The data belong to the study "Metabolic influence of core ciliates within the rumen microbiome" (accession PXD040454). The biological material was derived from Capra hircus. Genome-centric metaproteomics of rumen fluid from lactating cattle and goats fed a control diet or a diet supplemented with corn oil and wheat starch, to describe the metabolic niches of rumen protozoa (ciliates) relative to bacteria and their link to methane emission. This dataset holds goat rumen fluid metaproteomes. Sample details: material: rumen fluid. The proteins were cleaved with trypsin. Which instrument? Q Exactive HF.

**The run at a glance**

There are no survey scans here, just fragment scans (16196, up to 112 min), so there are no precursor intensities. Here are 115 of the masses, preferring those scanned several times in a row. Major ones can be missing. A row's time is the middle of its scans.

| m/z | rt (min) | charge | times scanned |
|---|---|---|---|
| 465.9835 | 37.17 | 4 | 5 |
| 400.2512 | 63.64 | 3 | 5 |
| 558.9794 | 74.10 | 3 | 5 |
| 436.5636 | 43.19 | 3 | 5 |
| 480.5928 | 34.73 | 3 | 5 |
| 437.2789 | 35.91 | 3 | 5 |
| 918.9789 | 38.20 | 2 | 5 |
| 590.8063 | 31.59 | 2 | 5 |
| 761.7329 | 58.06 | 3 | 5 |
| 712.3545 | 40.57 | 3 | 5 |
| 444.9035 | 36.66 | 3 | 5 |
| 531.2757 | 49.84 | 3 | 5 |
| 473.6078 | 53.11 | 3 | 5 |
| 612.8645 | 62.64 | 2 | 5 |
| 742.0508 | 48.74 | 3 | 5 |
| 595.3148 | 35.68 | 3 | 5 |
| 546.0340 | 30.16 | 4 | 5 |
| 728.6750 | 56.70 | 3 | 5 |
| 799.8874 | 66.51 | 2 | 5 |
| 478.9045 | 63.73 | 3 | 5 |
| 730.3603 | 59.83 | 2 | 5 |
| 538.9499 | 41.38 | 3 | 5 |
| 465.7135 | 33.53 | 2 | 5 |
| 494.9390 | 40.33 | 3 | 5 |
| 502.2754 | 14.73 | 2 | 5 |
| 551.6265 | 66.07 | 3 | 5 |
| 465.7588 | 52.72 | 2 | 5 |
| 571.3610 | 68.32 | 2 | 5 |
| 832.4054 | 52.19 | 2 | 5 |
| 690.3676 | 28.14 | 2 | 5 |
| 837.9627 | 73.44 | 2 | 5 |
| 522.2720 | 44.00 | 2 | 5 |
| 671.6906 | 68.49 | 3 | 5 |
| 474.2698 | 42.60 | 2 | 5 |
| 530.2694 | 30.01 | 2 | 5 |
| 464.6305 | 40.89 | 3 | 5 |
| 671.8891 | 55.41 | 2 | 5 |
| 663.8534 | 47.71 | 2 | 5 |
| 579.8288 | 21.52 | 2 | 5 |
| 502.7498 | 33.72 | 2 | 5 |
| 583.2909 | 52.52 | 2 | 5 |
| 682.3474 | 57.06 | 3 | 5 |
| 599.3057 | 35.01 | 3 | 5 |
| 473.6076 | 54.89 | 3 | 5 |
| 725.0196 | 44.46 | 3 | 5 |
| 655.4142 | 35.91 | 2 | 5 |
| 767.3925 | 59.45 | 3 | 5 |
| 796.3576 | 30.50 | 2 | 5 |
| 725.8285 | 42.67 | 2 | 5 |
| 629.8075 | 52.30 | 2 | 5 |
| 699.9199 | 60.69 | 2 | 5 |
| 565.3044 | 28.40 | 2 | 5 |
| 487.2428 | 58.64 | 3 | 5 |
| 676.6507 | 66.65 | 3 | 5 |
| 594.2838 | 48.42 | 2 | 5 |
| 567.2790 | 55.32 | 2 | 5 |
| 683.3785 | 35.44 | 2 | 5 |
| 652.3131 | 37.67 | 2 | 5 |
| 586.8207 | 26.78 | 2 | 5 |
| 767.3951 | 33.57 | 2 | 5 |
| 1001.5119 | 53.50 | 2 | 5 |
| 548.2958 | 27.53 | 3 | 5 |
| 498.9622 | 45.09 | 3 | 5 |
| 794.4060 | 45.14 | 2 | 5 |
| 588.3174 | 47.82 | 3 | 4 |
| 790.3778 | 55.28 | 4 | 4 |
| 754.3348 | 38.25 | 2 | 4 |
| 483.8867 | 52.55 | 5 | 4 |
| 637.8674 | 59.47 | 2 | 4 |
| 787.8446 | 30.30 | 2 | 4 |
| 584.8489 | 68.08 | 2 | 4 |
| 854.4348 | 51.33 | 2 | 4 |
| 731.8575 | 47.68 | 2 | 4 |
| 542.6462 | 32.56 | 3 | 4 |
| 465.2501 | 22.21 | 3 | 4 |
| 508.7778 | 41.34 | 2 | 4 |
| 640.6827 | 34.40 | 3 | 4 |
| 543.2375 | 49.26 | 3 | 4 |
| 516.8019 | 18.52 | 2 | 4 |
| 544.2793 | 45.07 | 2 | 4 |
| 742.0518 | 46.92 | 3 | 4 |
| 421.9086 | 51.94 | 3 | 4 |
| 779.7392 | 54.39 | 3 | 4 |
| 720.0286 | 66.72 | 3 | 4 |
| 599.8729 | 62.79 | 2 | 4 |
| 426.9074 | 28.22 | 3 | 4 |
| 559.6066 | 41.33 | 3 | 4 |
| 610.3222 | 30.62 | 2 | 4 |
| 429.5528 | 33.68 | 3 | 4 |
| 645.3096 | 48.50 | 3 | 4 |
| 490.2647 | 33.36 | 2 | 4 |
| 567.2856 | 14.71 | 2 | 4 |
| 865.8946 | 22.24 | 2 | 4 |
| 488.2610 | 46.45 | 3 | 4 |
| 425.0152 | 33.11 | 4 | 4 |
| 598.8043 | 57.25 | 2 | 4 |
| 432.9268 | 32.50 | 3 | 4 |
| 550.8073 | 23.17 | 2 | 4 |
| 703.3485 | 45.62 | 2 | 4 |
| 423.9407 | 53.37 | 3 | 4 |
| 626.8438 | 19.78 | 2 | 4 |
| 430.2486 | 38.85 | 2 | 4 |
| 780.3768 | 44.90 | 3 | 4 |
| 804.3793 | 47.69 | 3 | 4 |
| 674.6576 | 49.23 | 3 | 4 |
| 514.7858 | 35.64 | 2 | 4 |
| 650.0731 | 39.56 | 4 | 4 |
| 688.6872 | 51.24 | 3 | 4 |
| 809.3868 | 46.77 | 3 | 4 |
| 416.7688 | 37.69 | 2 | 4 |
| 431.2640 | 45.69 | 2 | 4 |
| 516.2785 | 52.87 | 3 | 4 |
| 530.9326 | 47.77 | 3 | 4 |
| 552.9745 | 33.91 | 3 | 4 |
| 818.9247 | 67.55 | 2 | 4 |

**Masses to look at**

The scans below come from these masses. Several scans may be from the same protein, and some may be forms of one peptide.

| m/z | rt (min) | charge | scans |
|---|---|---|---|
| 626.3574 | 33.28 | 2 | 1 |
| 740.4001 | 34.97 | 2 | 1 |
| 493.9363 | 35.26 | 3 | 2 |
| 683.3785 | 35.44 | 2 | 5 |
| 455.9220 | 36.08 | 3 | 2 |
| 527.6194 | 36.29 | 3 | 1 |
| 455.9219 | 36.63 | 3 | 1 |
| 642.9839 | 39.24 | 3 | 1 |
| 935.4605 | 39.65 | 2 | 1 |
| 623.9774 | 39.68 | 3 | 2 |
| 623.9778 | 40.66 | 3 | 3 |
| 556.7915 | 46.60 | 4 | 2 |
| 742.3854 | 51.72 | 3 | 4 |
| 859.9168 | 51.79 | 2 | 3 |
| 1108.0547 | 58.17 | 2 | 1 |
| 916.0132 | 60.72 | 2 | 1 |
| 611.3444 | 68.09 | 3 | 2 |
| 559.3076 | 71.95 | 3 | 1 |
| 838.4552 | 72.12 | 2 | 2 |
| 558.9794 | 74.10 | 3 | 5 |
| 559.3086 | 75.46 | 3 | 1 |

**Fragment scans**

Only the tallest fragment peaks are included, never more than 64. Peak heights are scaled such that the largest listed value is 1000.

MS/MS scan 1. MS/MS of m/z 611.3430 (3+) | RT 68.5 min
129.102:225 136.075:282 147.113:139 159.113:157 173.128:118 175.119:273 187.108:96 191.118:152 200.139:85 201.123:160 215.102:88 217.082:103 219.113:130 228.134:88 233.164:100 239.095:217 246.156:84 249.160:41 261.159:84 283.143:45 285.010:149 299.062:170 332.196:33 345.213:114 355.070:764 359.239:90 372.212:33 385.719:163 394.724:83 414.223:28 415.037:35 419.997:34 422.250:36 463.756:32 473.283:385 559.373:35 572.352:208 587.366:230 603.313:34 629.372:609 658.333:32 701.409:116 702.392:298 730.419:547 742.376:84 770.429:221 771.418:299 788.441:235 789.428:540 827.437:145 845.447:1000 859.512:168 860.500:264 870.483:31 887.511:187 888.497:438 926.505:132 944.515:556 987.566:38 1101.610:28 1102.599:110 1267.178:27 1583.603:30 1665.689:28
Assignments: int SV-28 159.11 | y1 175.12 | int SV 187.11 | int LN-28 200.14 | int VD 215.10 | int DT 217.08 | int LN 228.13 | y2 246.16 | y3 359.24 | b7-18(2+) 385.72 | b7(2+) 394.72 | y8-18(2+) 414.22 | y9-18(2+) 463.76 | y4 473.28 | a5 559.37 | y5 572.35 | b5 587.37 | y6 629.37 | b6 701.41 | y7 730.42 | b7-18 770.43 | b7-17 771.42 | b7 788.44 | y8-18 827.44 | y8 845.45 | a8 859.51 | b8-17 870.48 | b8 887.51 | y9-18 926.51 | y9 944.52 | b10 1101.61
Peptide call: RFGLLNSVVDTGVNLAR with an M+1 precursor, about even; RFGLLN[+0.9840]SVVDTGVNLAR, less likely
Deamidation and a 13C precursor both add about 1 Da.
From: Lipid-binding serum glycoprotein N-terminal domain-containing protein (LOC102170799, A0A452FIU2), if the peptide is right

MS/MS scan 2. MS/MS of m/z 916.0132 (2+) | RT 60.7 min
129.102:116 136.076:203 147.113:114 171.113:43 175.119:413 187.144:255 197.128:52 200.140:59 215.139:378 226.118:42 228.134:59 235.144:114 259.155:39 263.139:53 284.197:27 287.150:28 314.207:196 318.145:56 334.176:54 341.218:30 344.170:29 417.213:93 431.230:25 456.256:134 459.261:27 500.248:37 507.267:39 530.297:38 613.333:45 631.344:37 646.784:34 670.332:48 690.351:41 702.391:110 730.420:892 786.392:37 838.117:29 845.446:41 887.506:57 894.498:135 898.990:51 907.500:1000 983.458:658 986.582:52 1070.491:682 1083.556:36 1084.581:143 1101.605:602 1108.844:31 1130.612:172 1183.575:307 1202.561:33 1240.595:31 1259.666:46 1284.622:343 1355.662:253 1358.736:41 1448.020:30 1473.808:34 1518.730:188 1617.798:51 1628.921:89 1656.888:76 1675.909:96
Assignments: int GL 171.11 | y1 175.12 | int LN-28 200.14 | int LN 228.13 | int GLL 284.20 | b2-17 287.15 | int LLN 341.22 | b3-17 344.17 | y4-17 456.26 | y7 730.42 | y8 845.45 | b8 887.51 | p-17(2+) 907.50 | b9 986.58 | b10-17 1084.58 | b10 1101.61 | y11 1130.61 | b12 1259.67 | b13 1358.74 | b16 1656.89
Peptide call: RFGLLNSVVDTGVNLAR, highly likely
From: Lipid-binding serum glycoprotein N-terminal domain-containing protein (LOC102170799, A0A452FIU2)

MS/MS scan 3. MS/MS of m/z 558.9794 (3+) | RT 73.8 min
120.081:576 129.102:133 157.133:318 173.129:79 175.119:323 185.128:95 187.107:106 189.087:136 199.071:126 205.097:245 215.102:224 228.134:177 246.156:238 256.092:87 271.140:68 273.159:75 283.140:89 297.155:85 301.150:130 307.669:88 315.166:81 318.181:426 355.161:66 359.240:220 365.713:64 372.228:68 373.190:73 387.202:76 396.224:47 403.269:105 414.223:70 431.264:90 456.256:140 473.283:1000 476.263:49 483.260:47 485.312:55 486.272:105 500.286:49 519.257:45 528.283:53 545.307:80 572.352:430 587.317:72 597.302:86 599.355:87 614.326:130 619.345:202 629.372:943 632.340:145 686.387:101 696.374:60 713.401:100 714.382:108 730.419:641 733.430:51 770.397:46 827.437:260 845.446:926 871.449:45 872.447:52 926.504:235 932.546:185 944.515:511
Relative to scan 2, the neutral mass is about 156.10 Da lighter. The peaks in common include that scan's y1, y7 and y8.
Assignments: imm. F 120.08 | int LA-28 157.13 | y1 175.12 | int LA 185.13 | int SV 187.11 | b2 205.10 | int VD 215.10 | int LN 228.13 | y2 246.16 | int GVN 271.14 | int NSV-18 283.14 | int LNS-18 297.16 | int NSV 301.15 | int LNS 315.17 | b3 318.18 | y3 359.24 | y7(2+) 365.71 | a4 403.27 | y8-18(2+) 414.22 | b4 431.26 | y4-17 456.26 | y4 473.28 | b5-17 528.28 | b5 545.31 | y5 572.35 | b6-18 614.33 | y6 629.37 | b6 632.34 | b7-18 713.40 | b7-17 714.38 | y7 730.42 | y8-18 827.44 | y8 845.45 | y9-18 926.50 | y9 944.52
Peptide call: FGLLNSVVDTGVNLAR, almost certain
From: Lipid-binding serum glycoprotein N-terminal domain-containing protein (LOC102170799, A0A452FIU2)

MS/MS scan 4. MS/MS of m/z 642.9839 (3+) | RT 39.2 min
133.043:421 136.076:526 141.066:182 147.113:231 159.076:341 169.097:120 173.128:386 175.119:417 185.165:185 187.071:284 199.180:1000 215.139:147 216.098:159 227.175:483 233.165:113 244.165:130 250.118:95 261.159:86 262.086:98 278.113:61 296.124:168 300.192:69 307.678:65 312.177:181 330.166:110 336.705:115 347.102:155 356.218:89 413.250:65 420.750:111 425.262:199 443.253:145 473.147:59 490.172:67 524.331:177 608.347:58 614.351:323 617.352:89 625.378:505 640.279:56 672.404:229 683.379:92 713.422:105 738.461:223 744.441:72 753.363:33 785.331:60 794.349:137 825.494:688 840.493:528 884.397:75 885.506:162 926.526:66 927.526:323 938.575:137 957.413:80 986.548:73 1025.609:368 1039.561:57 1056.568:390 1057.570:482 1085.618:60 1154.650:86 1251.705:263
Assignments: imm. C(cam) 133.04 | a2 159.08 | y1 175.12 | b2 187.07 | y2 312.18 | int ESI 330.17 | b3 347.10 | y7(2+) 413.25 | y3 425.26 | int C[+57.0215]TNN 490.17 | y4 524.33 | y5-17 608.35 | y11-18(2+) 617.35 | y5 625.38 | y12(2+) 683.38 | y6 738.46 | y7 825.49 | y8 938.58 | y9 1025.61 | y10 1154.65 | y11 1251.71
Peptide call: GEC[+57.0215]TNNPESISLTVLHR, almost certain
From: Lipid-binding serum glycoprotein N-terminal domain-containing protein (LOC102170799, A0A452FIU2)

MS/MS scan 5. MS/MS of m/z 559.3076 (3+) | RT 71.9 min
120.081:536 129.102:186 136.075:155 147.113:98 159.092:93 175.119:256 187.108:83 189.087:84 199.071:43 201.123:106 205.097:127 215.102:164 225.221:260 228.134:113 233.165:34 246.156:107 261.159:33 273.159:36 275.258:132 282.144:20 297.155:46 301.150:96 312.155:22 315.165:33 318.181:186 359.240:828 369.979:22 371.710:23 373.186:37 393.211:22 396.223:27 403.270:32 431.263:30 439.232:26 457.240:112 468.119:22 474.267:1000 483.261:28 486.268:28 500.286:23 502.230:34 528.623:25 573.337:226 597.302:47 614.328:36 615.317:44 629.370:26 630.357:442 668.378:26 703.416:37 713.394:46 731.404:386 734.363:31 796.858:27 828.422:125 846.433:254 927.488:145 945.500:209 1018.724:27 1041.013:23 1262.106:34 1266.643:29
Compared with scan 3, the neutral mass is about 0.98 Da heavier. The peaks in common include that scan's b2, b3, b4, y1, y2 and y3. Shifted by that mass: scan 3's y4 to 474.27, y5 to 573.34, y6 to 630.36, y8 to 846.43.
Assignments: imm. F 120.08 | y1 175.12 | int SV 187.11 | b2 205.10 | int VD 215.10 | int LN 228.13 | y2 246.16 | int LNS-18 297.16 | int NSV 301.15 | int LNS 315.17 | b3 318.18 | y3 359.24 | a4 403.27 | b4 431.26 | y4-17 457.24 | y4 474.27 | y5 573.34 | b6-18 614.33 | b6-17 615.32 | y6 630.36 | a7 703.42 | b7-18 713.39 | b7 731.40 | y8-18 828.42 | y8 846.43 | b9-18 927.49 | b9 945.50
Peptide call: FGLLNSVVDTGVN[+0.9840]LAR, almost certain
From: Lipid-binding serum glycoprotein N-terminal domain-containing protein (LOC102170799, A0A452FIU2)

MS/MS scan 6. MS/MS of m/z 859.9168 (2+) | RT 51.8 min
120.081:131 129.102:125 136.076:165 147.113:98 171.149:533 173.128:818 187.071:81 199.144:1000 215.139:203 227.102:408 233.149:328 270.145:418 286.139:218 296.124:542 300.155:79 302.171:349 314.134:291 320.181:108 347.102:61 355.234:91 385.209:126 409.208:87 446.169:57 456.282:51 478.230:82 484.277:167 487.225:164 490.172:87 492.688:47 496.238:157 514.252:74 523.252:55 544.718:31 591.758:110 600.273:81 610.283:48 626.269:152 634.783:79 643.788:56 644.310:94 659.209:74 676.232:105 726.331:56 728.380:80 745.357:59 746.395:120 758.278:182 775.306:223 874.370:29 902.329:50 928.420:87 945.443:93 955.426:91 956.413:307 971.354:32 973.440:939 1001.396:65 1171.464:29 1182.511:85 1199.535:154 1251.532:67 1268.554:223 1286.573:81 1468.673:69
Assignments: a2 171.15 | int GE 187.07 | b2 199.14 | y2-18 215.14 | int PE 227.10 | y2 233.15 | int VGE 286.14 | int PES-18 296.12 | y3-18 302.17 | int PES 314.13 | y3 320.18 | int GEC[+57.0215] 347.10 | b4 355.23 | int VVGE 385.21 | int VGEC[+57.0215] 446.17 | a5 456.28 | b5 484.28 | int C[+57.0215]TNN 490.17 | int PESIS 514.25 | b6 644.31 | y7-18 728.38 | b7 745.36 | y7 746.40 | a9 945.44 | b9-18 955.43 | b9-17 956.41 | b9 973.44 | b11-17 1182.51 | b11 1199.54 | b12-18 1268.55 | b12 1286.57 | b14-18 1468.67
Peptide call: VVVGEC[+57.0215]TNNPESISLT, almost certain
From: Lipid-binding serum glycoprotein N-terminal domain-containing protein (LOC102170799, A0A452FIU2)

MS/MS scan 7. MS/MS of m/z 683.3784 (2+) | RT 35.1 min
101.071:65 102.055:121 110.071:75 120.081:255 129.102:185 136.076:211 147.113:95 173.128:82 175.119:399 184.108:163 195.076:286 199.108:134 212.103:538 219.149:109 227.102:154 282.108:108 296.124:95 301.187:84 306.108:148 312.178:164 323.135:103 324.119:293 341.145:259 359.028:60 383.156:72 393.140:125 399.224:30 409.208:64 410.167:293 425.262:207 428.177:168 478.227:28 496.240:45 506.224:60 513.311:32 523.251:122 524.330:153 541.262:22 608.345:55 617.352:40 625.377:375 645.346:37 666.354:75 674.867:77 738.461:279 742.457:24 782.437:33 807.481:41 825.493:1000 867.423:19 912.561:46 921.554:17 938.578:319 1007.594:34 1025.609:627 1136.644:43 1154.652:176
Against scan 4, this peptide measures about 561.19 Da lighter. The peaks in common include scan 4's y3, y4, y5, y6, y7, y8, y9 and y10.
Assignments: imm. E 102.06 | imm. H 110.07 | y1 175.12 | a2 184.11 | b2-17 195.08 | int PE-28 199.11 | b2 212.10 | int PE 227.10 | y2 312.18 | b3-18 323.14 | b3-17 324.12 | b3 341.15 | b4-18 410.17 | y3 425.26 | b4 428.18 | y9(2+) 513.31 | b5-18 523.25 | y4 524.33 | b5 541.26 | y5-17 608.35 | y11-18(2+) 617.35 | y5 625.38 | p-17(2+) 674.87 | y6 738.46 | y7-18 807.48 | y7 825.49 | y8-17 921.55 | y8 938.58 | y9-18 1007.59 | y9 1025.61 | y10-18 1136.64 | y10 1154.65
Peptide call: NPESISLTVLHR, almost certain
From: Lipid-binding serum glycoprotein N-terminal domain-containing protein (LOC102170799, A0A452FIU2)

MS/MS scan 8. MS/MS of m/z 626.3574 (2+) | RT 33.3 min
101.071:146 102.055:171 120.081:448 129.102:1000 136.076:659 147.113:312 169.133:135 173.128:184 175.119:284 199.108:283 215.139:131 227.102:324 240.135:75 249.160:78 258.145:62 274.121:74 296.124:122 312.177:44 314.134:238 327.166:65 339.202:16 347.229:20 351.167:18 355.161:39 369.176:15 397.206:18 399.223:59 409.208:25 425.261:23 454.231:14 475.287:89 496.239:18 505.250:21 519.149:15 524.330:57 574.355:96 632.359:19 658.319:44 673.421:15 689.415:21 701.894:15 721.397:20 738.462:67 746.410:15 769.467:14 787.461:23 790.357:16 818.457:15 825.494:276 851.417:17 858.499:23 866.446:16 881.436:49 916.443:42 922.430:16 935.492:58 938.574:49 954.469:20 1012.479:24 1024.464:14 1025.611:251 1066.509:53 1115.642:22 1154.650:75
Compared with scan 7, this peptide measures about 114.04 Da lighter. Recurring here: scan 7's y2, y3, y4, y6, y7, y8, y9 and y10. Moved by the same mass: that scan's b3 to 227.10 (b2 here), b4 to 314.13 (b3 here).
Assignments: imm. E 102.06 | y1 175.12 | a2 199.11 | b2 227.10 | b3-18 296.12 | y2 312.18 | b3 314.13 | b4-18 409.21 | y3 425.26 | b5-18 496.24 | y4 524.33 | y6 738.46 | y7 825.49 | y8 938.57 | y9 1025.61 | y10 1154.65
Peptide call: PESISLTVLHR, almost certain
From: Lipid-binding serum glycoprotein N-terminal domain-containing protein (LOC102170799, A0A452FIU2)

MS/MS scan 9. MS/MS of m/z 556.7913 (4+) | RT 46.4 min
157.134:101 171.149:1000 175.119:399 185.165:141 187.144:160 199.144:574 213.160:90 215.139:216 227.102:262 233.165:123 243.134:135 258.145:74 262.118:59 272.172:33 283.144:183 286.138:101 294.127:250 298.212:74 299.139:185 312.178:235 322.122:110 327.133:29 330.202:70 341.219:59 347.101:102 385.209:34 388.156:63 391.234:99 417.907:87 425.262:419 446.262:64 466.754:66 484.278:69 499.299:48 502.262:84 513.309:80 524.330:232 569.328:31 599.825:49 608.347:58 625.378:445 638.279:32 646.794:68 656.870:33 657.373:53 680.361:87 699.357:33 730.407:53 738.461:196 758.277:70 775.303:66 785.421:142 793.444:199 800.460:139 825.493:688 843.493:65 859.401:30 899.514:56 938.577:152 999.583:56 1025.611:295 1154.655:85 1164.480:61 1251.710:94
Compared with scan 4, the neutral mass is about 297.21 Da heavier. Shared peaks include scan 4's y4, y5, y6, y7, y8, y9, y10 and y11. Shifted by that mass: scan 4's b2 to 484.28 (b5 here).
Assignments: a2 171.15 | y1 175.12 | int VL-28 185.17 | int LT-28 187.14 | b2 199.14 | int VL 213.16 | int LT 215.14 | int PE 227.10 | int VGE 286.14 | b3 298.21 | y2 312.18 | int GEC[+57.0215] 347.10 | int VVGE 385.21 | y11(3+) 417.91 | y3 425.26 | b5 484.28 | y9(2+) 513.31 | y4 524.33 | y5-17 608.35 | y5 625.38 | y6 738.46 | y7 825.49 | b8 859.40 | y8 938.58 | y9 1025.61 | y10 1154.66 | y11 1251.71
Peptide call: VVVGEC[+57.0215]TNNPESISLTVLHR, almost certain
From: Lipid-binding serum glycoprotein N-terminal domain-containing protein (LOC102170799, A0A452FIU2)

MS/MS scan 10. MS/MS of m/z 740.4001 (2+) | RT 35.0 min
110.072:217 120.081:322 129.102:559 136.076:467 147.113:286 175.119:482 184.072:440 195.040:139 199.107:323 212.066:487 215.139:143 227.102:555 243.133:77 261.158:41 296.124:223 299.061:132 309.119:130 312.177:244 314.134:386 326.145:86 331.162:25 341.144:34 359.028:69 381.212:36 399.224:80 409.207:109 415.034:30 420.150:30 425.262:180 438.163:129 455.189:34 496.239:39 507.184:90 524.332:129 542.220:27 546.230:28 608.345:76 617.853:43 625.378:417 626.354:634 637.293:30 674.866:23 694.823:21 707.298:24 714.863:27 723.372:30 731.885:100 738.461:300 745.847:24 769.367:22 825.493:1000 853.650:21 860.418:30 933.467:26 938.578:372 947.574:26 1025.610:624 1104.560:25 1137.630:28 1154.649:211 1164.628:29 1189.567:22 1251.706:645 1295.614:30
Against scan 7, this peptide measures about 114.04 Da heavier. Recurring here: scan 7's y3, y4, y5, y6, y7, y8, y9 and y10. Moved by the same mass: scan 7's b2 to 326.15 (b3 here), b3 to 455.19 (b4 here), b4 to 542.22 (b5 here).
Assignments: imm. H 110.07 | y1 175.12 | int PE-28 199.11 | b2-17 212.07 | int LT 215.14 | int PE 227.10 | int PES-18 296.12 | b3-17 309.12 | y2 312.18 | int PES 314.13 | b3 326.15 | int NPE 341.14 | y3 425.26 | b4-17 438.16 | b4 455.19 | y4 524.33 | b5 542.22 | y5-17 608.35 | y5 625.38 | y11(2+) 626.35 | b6-18 637.29 | y12-17(2+) 674.87 | p-17(2+) 731.89 | y6 738.46 | y7 825.49 | y8 938.58 | y9 1025.61 | y10-17 1137.63 | y10 1154.65 | y11 1251.71
Peptide call: NNPESISLTVLHR, almost certain
From: Lipid-binding serum glycoprotein N-terminal domain-containing protein (LOC102170799, A0A452FIU2)

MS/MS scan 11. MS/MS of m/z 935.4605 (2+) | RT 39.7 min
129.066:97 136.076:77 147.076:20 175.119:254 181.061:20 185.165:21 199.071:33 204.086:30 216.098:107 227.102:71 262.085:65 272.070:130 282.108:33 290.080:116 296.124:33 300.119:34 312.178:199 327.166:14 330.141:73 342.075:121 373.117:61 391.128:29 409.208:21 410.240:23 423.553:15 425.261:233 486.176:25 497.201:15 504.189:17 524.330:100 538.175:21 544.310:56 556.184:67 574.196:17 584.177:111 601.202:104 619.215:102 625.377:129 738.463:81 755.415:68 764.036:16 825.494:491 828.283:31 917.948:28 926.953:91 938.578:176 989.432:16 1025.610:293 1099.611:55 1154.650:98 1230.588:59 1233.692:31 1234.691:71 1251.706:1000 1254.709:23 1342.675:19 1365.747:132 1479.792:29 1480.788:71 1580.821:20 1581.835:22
Against scan 4, this peptide measures about 57.02 Da lighter. The peaks in common include scan 4's y4, y5, y6, y7, y8, y9, y10 and y11. Moved by the same mass: that scan's b3 to 290.08 (b2 here).
Assignments: y1 175.12 | int TN 216.10 | int PE 227.10 | a2 262.09 | b2-18 272.07 | b2 290.08 | y2 312.18 | int TNN 330.14 | b3-18 373.12 | b3 391.13 | y3 425.26 | y4 524.33 | b5-18 601.20 | b5 619.22 | y5 625.38 | y6 738.46 | y7 825.49 | b7-17 828.28 | p-17(2+) 926.95 | y8 938.58 | y9 1025.61 | y10 1154.65 | y11-18 1233.69 | y11 1251.71 | y12 1365.75 | y13 1479.79
Peptide call: EC[+57.0215]TNNPESISLTVLHR, almost certain
From: Lipid-binding serum glycoprotein N-terminal domain-containing protein (LOC102170799, A0A452FIU2)

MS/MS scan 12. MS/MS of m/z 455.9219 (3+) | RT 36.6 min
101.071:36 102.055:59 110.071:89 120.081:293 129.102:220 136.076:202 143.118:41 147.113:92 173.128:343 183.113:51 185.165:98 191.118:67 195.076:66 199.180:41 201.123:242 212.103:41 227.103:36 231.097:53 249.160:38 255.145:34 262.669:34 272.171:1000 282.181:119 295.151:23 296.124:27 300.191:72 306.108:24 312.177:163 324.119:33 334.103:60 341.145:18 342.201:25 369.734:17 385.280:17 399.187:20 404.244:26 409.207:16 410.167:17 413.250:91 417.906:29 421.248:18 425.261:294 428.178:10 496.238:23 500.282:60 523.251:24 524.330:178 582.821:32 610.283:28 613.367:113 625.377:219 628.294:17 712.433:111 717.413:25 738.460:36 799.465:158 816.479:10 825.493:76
Same neutral mass as scan 7, in a different charge state, but 2 min later. The peaks in common include scan 7's b3, b4, y2, y3, y4, y5, y6 and y7.
Assignments: imm. E 102.06 | imm. H 110.07 | b2-17 195.08 | b2 212.10 | y4(2+) 262.67 | y2-17 295.15 | y2 312.18 | b3-17 324.12 | b3 341.15 | y6(2+) 369.73 | y7-18(2+) 404.24 | b4-18 410.17 | y7(2+) 413.25 | y11(3+) 417.91 | y3 425.26 | b4 428.18 | b5-18 523.25 | y4 524.33 | b6-18 610.28 | y5 625.38 | b6 628.29 | y6 738.46 | y7 825.49
Peptide call: NPESISLTVLHR, almost certain
From: Lipid-binding serum glycoprotein N-terminal domain-containing protein (LOC102170799, A0A452FIU2)

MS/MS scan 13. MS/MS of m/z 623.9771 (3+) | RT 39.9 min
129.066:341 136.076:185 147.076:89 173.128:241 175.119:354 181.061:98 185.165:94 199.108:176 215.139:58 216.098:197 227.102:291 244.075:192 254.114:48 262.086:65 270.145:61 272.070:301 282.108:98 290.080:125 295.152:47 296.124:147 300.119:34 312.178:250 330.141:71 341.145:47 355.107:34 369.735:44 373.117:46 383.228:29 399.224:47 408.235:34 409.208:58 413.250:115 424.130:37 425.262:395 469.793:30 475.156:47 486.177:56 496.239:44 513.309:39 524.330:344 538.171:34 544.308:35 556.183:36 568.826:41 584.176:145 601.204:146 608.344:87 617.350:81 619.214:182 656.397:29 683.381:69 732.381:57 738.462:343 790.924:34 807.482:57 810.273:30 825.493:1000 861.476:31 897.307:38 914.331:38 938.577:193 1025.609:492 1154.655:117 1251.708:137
Same neutral mass as scan 11, in a different charge state and at about the same time. Shared peaks include scan 11's y3, y4, y6, y7, y8, y9, y10 and y11.
Assignments: y1 175.12 | int PE-28 199.11 | int LT 215.14 | int TN 216.10 | int PE 227.10 | a2 262.09 | b2-18 272.07 | b2 290.08 | y2-17 295.15 | y2 312.18 | int TNN 330.14 | int NPE 341.15 | y6(2+) 369.74 | b3-18 373.12 | y3-17 408.24 | y7(2+) 413.25 | y3 425.26 | y8(2+) 469.79 | y9(2+) 513.31 | y4 524.33 | y10-18(2+) 568.83 | b5-18 601.20 | y11-18(2+) 617.35 | b5 619.21 | y12(2+) 683.38 | y6 738.46 | y14(2+) 790.92 | y7-18 807.48 | y7 825.49 | b8-18 914.33 | y8 938.58 | y9 1025.61 | y10 1154.66 | y11 1251.71
Peptide call: EC[+57.0215]TNNPESISLTVLHR, almost certain
From: Lipid-binding serum glycoprotein N-terminal domain-containing protein (LOC102170799, A0A452FIU2)

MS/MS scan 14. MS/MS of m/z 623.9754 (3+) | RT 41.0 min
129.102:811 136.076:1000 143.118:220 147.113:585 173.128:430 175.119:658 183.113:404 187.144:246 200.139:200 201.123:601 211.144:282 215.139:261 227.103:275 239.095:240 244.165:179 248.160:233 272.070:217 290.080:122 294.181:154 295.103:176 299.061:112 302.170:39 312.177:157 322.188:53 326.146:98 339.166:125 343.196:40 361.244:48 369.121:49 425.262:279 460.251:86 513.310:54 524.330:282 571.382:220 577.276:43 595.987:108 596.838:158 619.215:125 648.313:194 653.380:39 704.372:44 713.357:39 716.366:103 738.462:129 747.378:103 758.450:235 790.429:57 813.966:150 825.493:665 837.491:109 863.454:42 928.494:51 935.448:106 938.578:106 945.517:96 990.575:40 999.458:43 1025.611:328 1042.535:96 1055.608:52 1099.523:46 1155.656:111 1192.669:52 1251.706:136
The same neutral mass as scan 11, in a different charge state. Recurring here: scan 11's y2, y3, y4, y6, y7, y8, y9 and y11.
Assignments: y1 175.12 | b2-18 272.07 | b2 290.08 | int SLT 302.17 | y2 312.18 | int NNP 326.15 | y3 425.26 | y9(2+) 513.31 | y4 524.33 | b5 619.22 | y6 738.46 | y7 825.49 | y8 938.58 | y9 1025.61 | y11 1251.71
Peptide call: EC[+57.0215]TNNPESISLTVLHR, almost certain
From: Lipid-binding serum glycoprotein N-terminal domain-containing protein (LOC102170799, A0A452FIU2)

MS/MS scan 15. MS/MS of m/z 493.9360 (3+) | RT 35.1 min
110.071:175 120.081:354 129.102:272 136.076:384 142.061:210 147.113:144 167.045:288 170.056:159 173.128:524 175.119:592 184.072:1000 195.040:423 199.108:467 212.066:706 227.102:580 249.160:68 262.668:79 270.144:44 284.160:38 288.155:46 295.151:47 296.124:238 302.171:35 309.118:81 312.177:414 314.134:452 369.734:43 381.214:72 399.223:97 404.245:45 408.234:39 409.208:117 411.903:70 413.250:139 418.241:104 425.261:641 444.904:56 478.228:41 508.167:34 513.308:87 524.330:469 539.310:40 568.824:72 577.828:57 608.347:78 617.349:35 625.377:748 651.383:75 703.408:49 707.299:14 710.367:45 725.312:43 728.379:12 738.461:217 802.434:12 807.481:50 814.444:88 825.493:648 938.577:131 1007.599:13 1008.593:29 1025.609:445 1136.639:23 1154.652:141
Same neutral mass as scan 10, in a different charge state and at about the same time. Shared peaks include scan 10's y3, y4, y5, y6, y7, y8, y9 and y10.
Assignments: imm. H 110.07 | y1 175.12 | int PE-28 199.11 | b2-17 212.07 | int PE 227.10 | y4(2+) 262.67 | int SIS-18 270.14 | int SLT-18 284.16 | int SIS 288.16 | y2-17 295.15 | int PES-18 296.12 | int SLT 302.17 | b3-17 309.12 | y2 312.18 | int PES 314.13 | y6(2+) 369.73 | y7-18(2+) 404.25 | y3-17 408.23 | y7(2+) 413.25 | y3 425.26 | y9(2+) 513.31 | y4 524.33 | y10-18(2+) 568.82 | y10(2+) 577.83 | y5-17 608.35 | y11-18(2+) 617.35 | y5 625.38 | b7-17 725.31 | y6 738.46 | y7-18 807.48 | y7 825.49 | y8 938.58 | y9-18 1007.60 | y9 1025.61 | y10-18 1136.64 | y10 1154.65
Peptide call: NNPESISLTVLHR, almost certain
From: Lipid-binding serum glycoprotein N-terminal domain-containing protein (LOC102170799, A0A452FIU2)

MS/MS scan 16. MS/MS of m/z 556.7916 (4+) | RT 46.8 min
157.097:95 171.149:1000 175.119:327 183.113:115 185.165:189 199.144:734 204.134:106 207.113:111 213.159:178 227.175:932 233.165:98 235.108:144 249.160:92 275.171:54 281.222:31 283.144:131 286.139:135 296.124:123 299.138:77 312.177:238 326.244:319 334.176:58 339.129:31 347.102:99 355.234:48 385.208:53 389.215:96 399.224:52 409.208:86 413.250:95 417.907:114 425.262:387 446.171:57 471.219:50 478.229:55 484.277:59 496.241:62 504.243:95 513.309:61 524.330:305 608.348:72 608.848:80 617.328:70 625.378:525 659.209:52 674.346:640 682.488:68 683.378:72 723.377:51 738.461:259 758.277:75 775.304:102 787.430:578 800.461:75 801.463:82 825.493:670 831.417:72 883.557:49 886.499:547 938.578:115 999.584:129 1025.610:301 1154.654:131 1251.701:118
The same precursor as scan 9 and at about the same time. Recurring here: scan 9's y6, y7, y8, y9, y9(2+), y10, y11 and y11(3+).
Assignments: int VG 157.10 | a2 171.15 | y1 175.12 | int VL-28 185.17 | b2 199.14 | int VL 213.16 | int VGE 286.14 | y2 312.18 | int GEC[+57.0215] 347.10 | b4 355.23 | int VVGE 385.21 | y7(2+) 413.25 | y11(3+) 417.91 | y3 425.26 | int VGEC[+57.0215] 446.17 | b5 484.28 | y9(2+) 513.31 | y4 524.33 | y5-17 608.35 | y5 625.38 | y12(2+) 683.38 | y6 738.46 | y7 825.49 | y8 938.58 | y9 1025.61 | y10 1154.65 | y11 1251.70
Peptide call: VVVGEC[+57.0215]TNNPESISLTVLHR, almost certain
From: Lipid-binding serum glycoprotein N-terminal domain-containing protein (LOC102170799, A0A452FIU2)

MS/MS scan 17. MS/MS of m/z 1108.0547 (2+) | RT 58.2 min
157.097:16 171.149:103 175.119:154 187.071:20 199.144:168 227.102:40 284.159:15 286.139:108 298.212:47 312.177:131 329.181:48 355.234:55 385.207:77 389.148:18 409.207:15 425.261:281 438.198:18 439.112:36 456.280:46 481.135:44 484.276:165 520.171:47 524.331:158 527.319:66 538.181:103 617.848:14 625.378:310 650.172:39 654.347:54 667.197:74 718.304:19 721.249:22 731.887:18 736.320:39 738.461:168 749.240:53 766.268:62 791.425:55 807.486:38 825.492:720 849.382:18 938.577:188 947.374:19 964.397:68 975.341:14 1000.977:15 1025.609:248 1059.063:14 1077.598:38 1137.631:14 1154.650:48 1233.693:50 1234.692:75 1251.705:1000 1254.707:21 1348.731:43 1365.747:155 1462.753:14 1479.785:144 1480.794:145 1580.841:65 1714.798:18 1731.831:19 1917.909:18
Compared with scan 9, the neutral mass is about 9.04 Da lighter. Shared peaks include that scan's y4, y5, y6, y7, y8, y9, y10 and y11.
Assignments: int VG 157.10 | a2 171.15 | y1 175.12 | int GE 187.07 | b2 199.14 | int PE 227.10 | int VGE 286.14 | b3 298.21 | y2 312.18 | b4 355.23 | int VVGE 385.21 | y3 425.26 | int GEC[+47.9847]T 439.11 | a5 456.28 | int C[+47.9847]TNN 481.14 | b5 484.28 | y4 524.33 | y11-17(2+) 617.85 | y5 625.38 | b7-18 718.30 | y13-17(2+) 731.89 | b7 736.32 | y6 738.46 | y7-18 807.49 | y7 825.49 | y8 938.58 | b9-17 947.37 | b9 964.40 | y9 1025.61 | y10-17 1137.63 | y10 1154.65 | y11-18 1233.69 | y11-18 iso1 1234.69 | y11 1251.71 | y12-17 1348.73 | y12 1365.75 | y13-17 1462.75 | y13 1479.79 | y13 iso1 1480.79 | y14 1580.84 | y15-17 1714.80 | y15 1731.83 | y17 1917.91
Peptide call: VVVGEC[+47.9847]TNNPESISLTVLHR, highly likely
From: Lipid-binding serum glycoprotein N-terminal domain-containing protein (LOC102170799, A0A452FIU2)

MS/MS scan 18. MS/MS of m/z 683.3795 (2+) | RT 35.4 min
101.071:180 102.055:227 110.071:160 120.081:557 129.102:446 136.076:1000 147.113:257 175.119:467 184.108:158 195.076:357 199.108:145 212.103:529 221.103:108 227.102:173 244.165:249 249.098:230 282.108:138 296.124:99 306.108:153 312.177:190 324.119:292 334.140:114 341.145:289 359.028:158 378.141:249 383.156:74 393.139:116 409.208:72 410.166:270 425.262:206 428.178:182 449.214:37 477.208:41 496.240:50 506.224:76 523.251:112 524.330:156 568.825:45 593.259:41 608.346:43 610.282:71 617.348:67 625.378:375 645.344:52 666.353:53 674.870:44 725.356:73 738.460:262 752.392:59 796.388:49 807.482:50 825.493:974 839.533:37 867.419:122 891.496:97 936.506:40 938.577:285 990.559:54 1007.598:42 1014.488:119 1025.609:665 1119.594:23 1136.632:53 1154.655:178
The same neutral mass as scan 12, at another charge. Recurring here: that scan's b3, b4, y2, y3, y4, y5, y6 and y7.
Assignments: imm. E 102.06 | imm. H 110.07 | y1 175.12 | a2 184.11 | b2-17 195.08 | int PE-28 199.11 | b2 212.10 | int PE 227.10 | y2 312.18 | b3-17 324.12 | b3 341.15 | b4-18 410.17 | y3 425.26 | b4 428.18 | b5-18 523.25 | y4 524.33 | y10-18(2+) 568.83 | y5-17 608.35 | b6-18 610.28 | y11-18(2+) 617.35 | y5 625.38 | p-17(2+) 674.87 | y6 738.46 | y7-18 807.48 | y7 825.49 | y8 938.58 | y9-18 1007.60 | y9 1025.61 | y10-18 1136.63 | y10 1154.66
Peptide call: NPESISLTVLHR, almost certain
From: Lipid-binding serum glycoprotein N-terminal domain-containing protein (LOC102170799, A0A452FIU2)

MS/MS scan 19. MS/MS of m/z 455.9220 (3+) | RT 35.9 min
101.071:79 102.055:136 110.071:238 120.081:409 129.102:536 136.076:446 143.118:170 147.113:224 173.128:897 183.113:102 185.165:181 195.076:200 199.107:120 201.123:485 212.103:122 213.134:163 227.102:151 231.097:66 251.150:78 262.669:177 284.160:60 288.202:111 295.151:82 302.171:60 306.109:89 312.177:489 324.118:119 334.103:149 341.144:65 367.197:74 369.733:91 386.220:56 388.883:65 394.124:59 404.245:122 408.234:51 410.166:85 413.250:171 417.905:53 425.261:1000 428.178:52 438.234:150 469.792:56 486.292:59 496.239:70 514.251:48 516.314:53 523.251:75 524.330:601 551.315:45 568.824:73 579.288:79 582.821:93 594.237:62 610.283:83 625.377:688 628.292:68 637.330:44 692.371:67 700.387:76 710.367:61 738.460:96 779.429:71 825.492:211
The same neutral mass as scan 18, at another charge and at about the same time. Recurring here: that scan's b3, b4, y2, y3, y4, y5, y6 and y7.
Assignments: imm. E 102.06 | imm. H 110.07 | int SI-28 173.13 | int SI-18 183.11 | b2-17 195.08 | int PE-28 199.11 | int SI 201.12 | b2 212.10 | y3(2+) 213.13 | int PE 227.10 | int LH 251.15 | y4(2+) 262.67 | int SLT-18 284.16 | y2-17 295.15 | int SLT 302.17 | y2 312.18 | b3-17 324.12 | b3 341.14 | y6(2+) 369.73 | y7-18(2+) 404.25 | y3-17 408.23 | b4-18 410.17 | y7(2+) 413.25 | y11(3+) 417.91 | y3 425.26 | b4 428.18 | y8(2+) 469.79 | int PESIS 514.25 | b5-18 523.25 | y4 524.33 | y10-18(2+) 568.82 | b6-18 610.28 | y5 625.38 | b6 628.29 | y6 738.46 | y7 825.49
Peptide call: NPESISLTVLHR, almost certain
From: Lipid-binding serum glycoprotein N-terminal domain-containing protein (LOC102170799, A0A452FIU2)

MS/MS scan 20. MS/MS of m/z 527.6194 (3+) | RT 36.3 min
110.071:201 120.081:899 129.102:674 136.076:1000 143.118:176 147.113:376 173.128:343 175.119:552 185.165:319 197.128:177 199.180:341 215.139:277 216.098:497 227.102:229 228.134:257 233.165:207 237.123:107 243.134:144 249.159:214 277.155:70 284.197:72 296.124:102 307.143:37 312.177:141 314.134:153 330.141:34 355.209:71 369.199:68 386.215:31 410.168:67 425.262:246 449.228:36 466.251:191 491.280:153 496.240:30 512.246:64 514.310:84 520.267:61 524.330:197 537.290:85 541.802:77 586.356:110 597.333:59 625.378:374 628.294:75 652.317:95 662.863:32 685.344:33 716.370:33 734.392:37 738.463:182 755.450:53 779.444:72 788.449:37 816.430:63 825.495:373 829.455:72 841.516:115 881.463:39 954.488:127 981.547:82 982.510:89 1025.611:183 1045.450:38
Against scan 15, this peptide measures about 101.05 Da heavier. Recurring here: scan 15's y1, y2, y3, y4, y5, y6, y7 and y9.
Assignments: imm. H 110.07 | y1 175.12 | b2 216.10 | int PES-18 296.12 | y2 312.18 | int PES 314.13 | b3 330.14 | b4-17 410.17 | y3 425.26 | y4 524.33 | y5 625.38 | y6 738.46 | y7 825.50 | y9 1025.61
Peptide call: TNNPESISLTVLHR, almost certain
From: Lipid-binding serum glycoprotein N-terminal domain-containing protein (LOC102170799, A0A452FIU2)

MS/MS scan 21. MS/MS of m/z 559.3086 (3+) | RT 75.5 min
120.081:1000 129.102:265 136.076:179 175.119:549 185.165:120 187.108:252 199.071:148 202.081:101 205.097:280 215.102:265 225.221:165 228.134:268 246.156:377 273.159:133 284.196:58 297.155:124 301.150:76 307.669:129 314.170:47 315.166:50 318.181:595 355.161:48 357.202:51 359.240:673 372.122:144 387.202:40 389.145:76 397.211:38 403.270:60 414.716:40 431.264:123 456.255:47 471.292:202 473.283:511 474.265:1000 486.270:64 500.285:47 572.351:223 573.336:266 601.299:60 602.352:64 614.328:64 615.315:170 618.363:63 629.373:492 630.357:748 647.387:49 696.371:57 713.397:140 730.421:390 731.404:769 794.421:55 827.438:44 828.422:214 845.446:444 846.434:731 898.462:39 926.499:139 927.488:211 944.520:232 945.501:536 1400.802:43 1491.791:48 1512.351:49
Assignments: imm. F 120.08 | y1 175.12 | int SV 187.11 | int NS 202.08 | b2 205.10 | int VD 215.10 | int LN 228.13 | y2 246.16 | int GLL 284.20 | int LNS-18 297.16 | int NSV 301.15 | int VVD 314.17 | int LNS 315.17 | b3 318.18 | y7-17(2+) 357.20 | y3 359.24 | a4 403.27 | y8-17(2+) 414.72 | b4 431.26 | y4-17 456.26 | y4 473.28 | y5 572.35 | b6-18 614.33 | b6-17 615.32 | y6 629.37 | b7-18 713.40 | y7 730.42 | b7 731.40 | y8-18 827.44 | y8-17 828.42 | y8 845.45 | y9-18 926.50 | b9-18 927.49 | y9 944.52 | b9 945.50
Peptide call: FGLLNSVVDTGVNLAR with an M+1 precursor, more likely than not
From: Lipid-binding serum glycoprotein N-terminal domain-containing protein (LOC102170799, A0A452FIU2), if the peptide is right

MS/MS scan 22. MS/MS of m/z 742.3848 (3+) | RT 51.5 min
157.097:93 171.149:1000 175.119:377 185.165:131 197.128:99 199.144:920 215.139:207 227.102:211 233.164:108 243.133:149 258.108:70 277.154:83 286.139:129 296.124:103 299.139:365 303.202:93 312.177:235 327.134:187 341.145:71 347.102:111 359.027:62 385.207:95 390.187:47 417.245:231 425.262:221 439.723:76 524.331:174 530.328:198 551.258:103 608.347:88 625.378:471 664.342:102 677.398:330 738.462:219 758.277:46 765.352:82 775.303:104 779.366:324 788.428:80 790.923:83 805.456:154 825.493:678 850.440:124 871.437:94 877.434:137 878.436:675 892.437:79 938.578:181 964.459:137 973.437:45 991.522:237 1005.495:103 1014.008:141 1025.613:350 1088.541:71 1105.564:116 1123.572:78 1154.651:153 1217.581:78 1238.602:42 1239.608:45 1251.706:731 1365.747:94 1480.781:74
Against scan 16, this peptide measures about 1.00 Da heavier. Shared peaks include that scan's y4, y5, y6, y7, y8, y9, y10 and y11.
Assignments: int VG 157.10 | a2 171.15 | y1 175.12 | int LT-18 197.13 | b2 199.14 | int LT 215.14 | int PE 227.10 | int VGE 286.14 | y2 312.18 | int NPE 341.15 | int GEC[+57.0215] 347.10 | int VVGE 385.21 | y3 425.26 | y4 524.33 | y5-17 608.35 | y5 625.38 | y6 738.46 | y7 825.49 | y15(2+) 871.44 | y8 938.58 | y17(2+) 964.46 | y9 1025.61 | y10 1154.65 | y11 1251.71 | y12 1365.75 | y13 1480.78
Peptide call: VVVGEC[+57.0215]TN[+0.9840]NPESISLTVLHR, about even; VVVGEC[+57.0215]TNNPESISLTVLHR with an M+1 precursor, less likely; VVVGEC[+57.0215]TNN[+0.9840]PESISLTVLHR, less likely
From: Lipid-binding serum glycoprotein N-terminal domain-containing protein (LOC102170799, A0A452FIU2)

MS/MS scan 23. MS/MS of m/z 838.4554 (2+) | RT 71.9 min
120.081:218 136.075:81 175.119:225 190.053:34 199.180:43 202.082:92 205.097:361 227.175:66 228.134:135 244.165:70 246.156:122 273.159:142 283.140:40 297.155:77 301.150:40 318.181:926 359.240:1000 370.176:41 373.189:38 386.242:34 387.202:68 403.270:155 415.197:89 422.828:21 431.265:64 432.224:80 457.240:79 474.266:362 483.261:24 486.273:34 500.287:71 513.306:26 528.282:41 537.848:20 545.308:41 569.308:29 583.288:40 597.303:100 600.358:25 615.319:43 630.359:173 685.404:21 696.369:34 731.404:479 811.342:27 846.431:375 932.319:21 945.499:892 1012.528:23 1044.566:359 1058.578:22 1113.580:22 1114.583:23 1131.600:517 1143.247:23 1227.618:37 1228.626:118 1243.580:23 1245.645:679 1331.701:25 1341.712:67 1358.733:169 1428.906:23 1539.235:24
Same neutral mass as scan 5, at another charge and at about the same time. Shared peaks include scan 5's b7, b9, y1, y2, y3, y4, y6 and y8.
Assignments: imm. F 120.08 | y1 175.12 | int LL-28 199.18 | int NS 202.08 | b2 205.10 | int LL 227.18 | int LN 228.13 | y2 246.16 | int NSV-18 283.14 | int NSV 301.15 | b3 318.18 | y3 359.24 | a4 403.27 | b4 431.27 | y4-17 457.24 | y4 474.27 | b5-17 528.28 | b5 545.31 | b6-17 615.32 | y6 630.36 | b7 731.40 | y8 846.43 | b9 945.50 | y10 1044.57 | y11-18 1113.58 | y11-17 1114.58 | y11 1131.60 | y12-17 1228.63 | y12 1245.65 | y13-17 1341.71 | y13 1358.73
Peptide call: FGLLNSVVDTGVN[+0.9840]LAR, almost certain
From: Lipid-binding serum glycoprotein N-terminal domain-containing protein (LOC102170799, A0A452FIU2)

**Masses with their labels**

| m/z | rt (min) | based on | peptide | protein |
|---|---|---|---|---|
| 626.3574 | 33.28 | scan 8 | PESISLTVLHR | Lipid-binding serum glycoprotein N-terminal domain-containing protein (A0A452FIU2) |
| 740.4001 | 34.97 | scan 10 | NNPESISLTVLHR | Lipid-binding serum glycoprotein N-terminal domain-containing protein (A0A452FIU2) |
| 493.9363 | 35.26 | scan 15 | NNPESISLTVLHR | Lipid-binding serum glycoprotein N-terminal domain-containing protein (A0A452FIU2) |
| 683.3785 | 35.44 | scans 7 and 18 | NPESISLTVLHR | Lipid-binding serum glycoprotein N-terminal domain-containing protein (A0A452FIU2) |
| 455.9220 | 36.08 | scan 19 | NPESISLTVLHR | Lipid-binding serum glycoprotein N-terminal domain-containing protein (A0A452FIU2) |
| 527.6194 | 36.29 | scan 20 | TNNPESISLTVLHR | Lipid-binding serum glycoprotein N-terminal domain-containing protein (A0A452FIU2) |
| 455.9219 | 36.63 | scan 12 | NPESISLTVLHR | Lipid-binding serum glycoprotein N-terminal domain-containing protein (A0A452FIU2) |
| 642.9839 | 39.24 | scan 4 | GEC[+57.0215]TNNPESISLTVLHR | Lipid-binding serum glycoprotein N-terminal domain-containing protein (A0A452FIU2) |
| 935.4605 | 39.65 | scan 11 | EC[+57.0215]TNNPESISLTVLHR | Lipid-binding serum glycoprotein N-terminal domain-containing protein (A0A452FIU2) |
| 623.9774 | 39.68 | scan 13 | EC[+57.0215]TNNPESISLTVLHR | Lipid-binding serum glycoprotein N-terminal domain-containing protein (A0A452FIU2) |
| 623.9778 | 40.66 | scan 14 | EC[+57.0215]TNNPESISLTVLHR | Lipid-binding serum glycoprotein N-terminal domain-containing protein (A0A452FIU2) |
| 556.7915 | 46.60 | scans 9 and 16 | VVVGEC[+57.0215]TNNPESISLTVLHR | Lipid-binding serum glycoprotein N-terminal domain-containing protein (A0A452FIU2) |
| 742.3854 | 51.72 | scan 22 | VVVGEC[+57.0215]TN[+0.9840]NPESISLTVLHR (modification uncertain) | Lipid-binding serum glycoprotein N-terminal domain-containing protein (A0A452FIU2) |
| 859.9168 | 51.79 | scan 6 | VVVGEC[+57.0215]TNNPESISLT | Lipid-binding serum glycoprotein N-terminal domain-containing protein (A0A452FIU2) |
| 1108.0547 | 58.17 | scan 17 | VVVGEC[+47.9847]TNNPESISLTVLHR | Lipid-binding serum glycoprotein N-terminal domain-containing protein (A0A452FIU2) |
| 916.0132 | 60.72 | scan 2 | RFGLLNSVVDTGVNLAR | Lipid-binding serum glycoprotein N-terminal domain-containing protein (A0A452FIU2) |
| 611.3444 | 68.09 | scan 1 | RFGLLNSVVDTGVNLAR with an M+1 precursor (uncertain) | Lipid-binding serum glycoprotein N-terminal domain-containing protein (A0A452FIU2), if the peptide is right |
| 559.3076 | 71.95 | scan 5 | FGLLNSVVDTGVN[+0.9840]LAR | Lipid-binding serum glycoprotein N-terminal domain-containing protein (A0A452FIU2) |
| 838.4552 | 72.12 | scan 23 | FGLLNSVVDTGVN[+0.9840]LAR | Lipid-binding serum glycoprotein N-terminal domain-containing protein (A0A452FIU2) |
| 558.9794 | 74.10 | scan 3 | FGLLNSVVDTGVNLAR | Lipid-binding serum glycoprotein N-terminal domain-containing protein (A0A452FIU2) |
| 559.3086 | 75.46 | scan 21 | FGLLNSVVDTGVNLAR with an M+1 precursor (uncertain) | Lipid-binding serum glycoprotein N-terminal domain-containing protein (A0A452FIU2), if the peptide is right |

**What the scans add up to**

- Scans 2, 3, 4, 5, 6, 7, 8, 9, 10, 11, 12, 13, 14, 15, 16, 17, 18, 19, 20, 22 and 23: 10 peptides of Lipid-binding serum glycoprotein N-terminal domain-containing protein (LOC102170799, A0A452FIU2). These scans cover residues 163-199 of its 274 residues. Scans 1 and 21 may belong here too.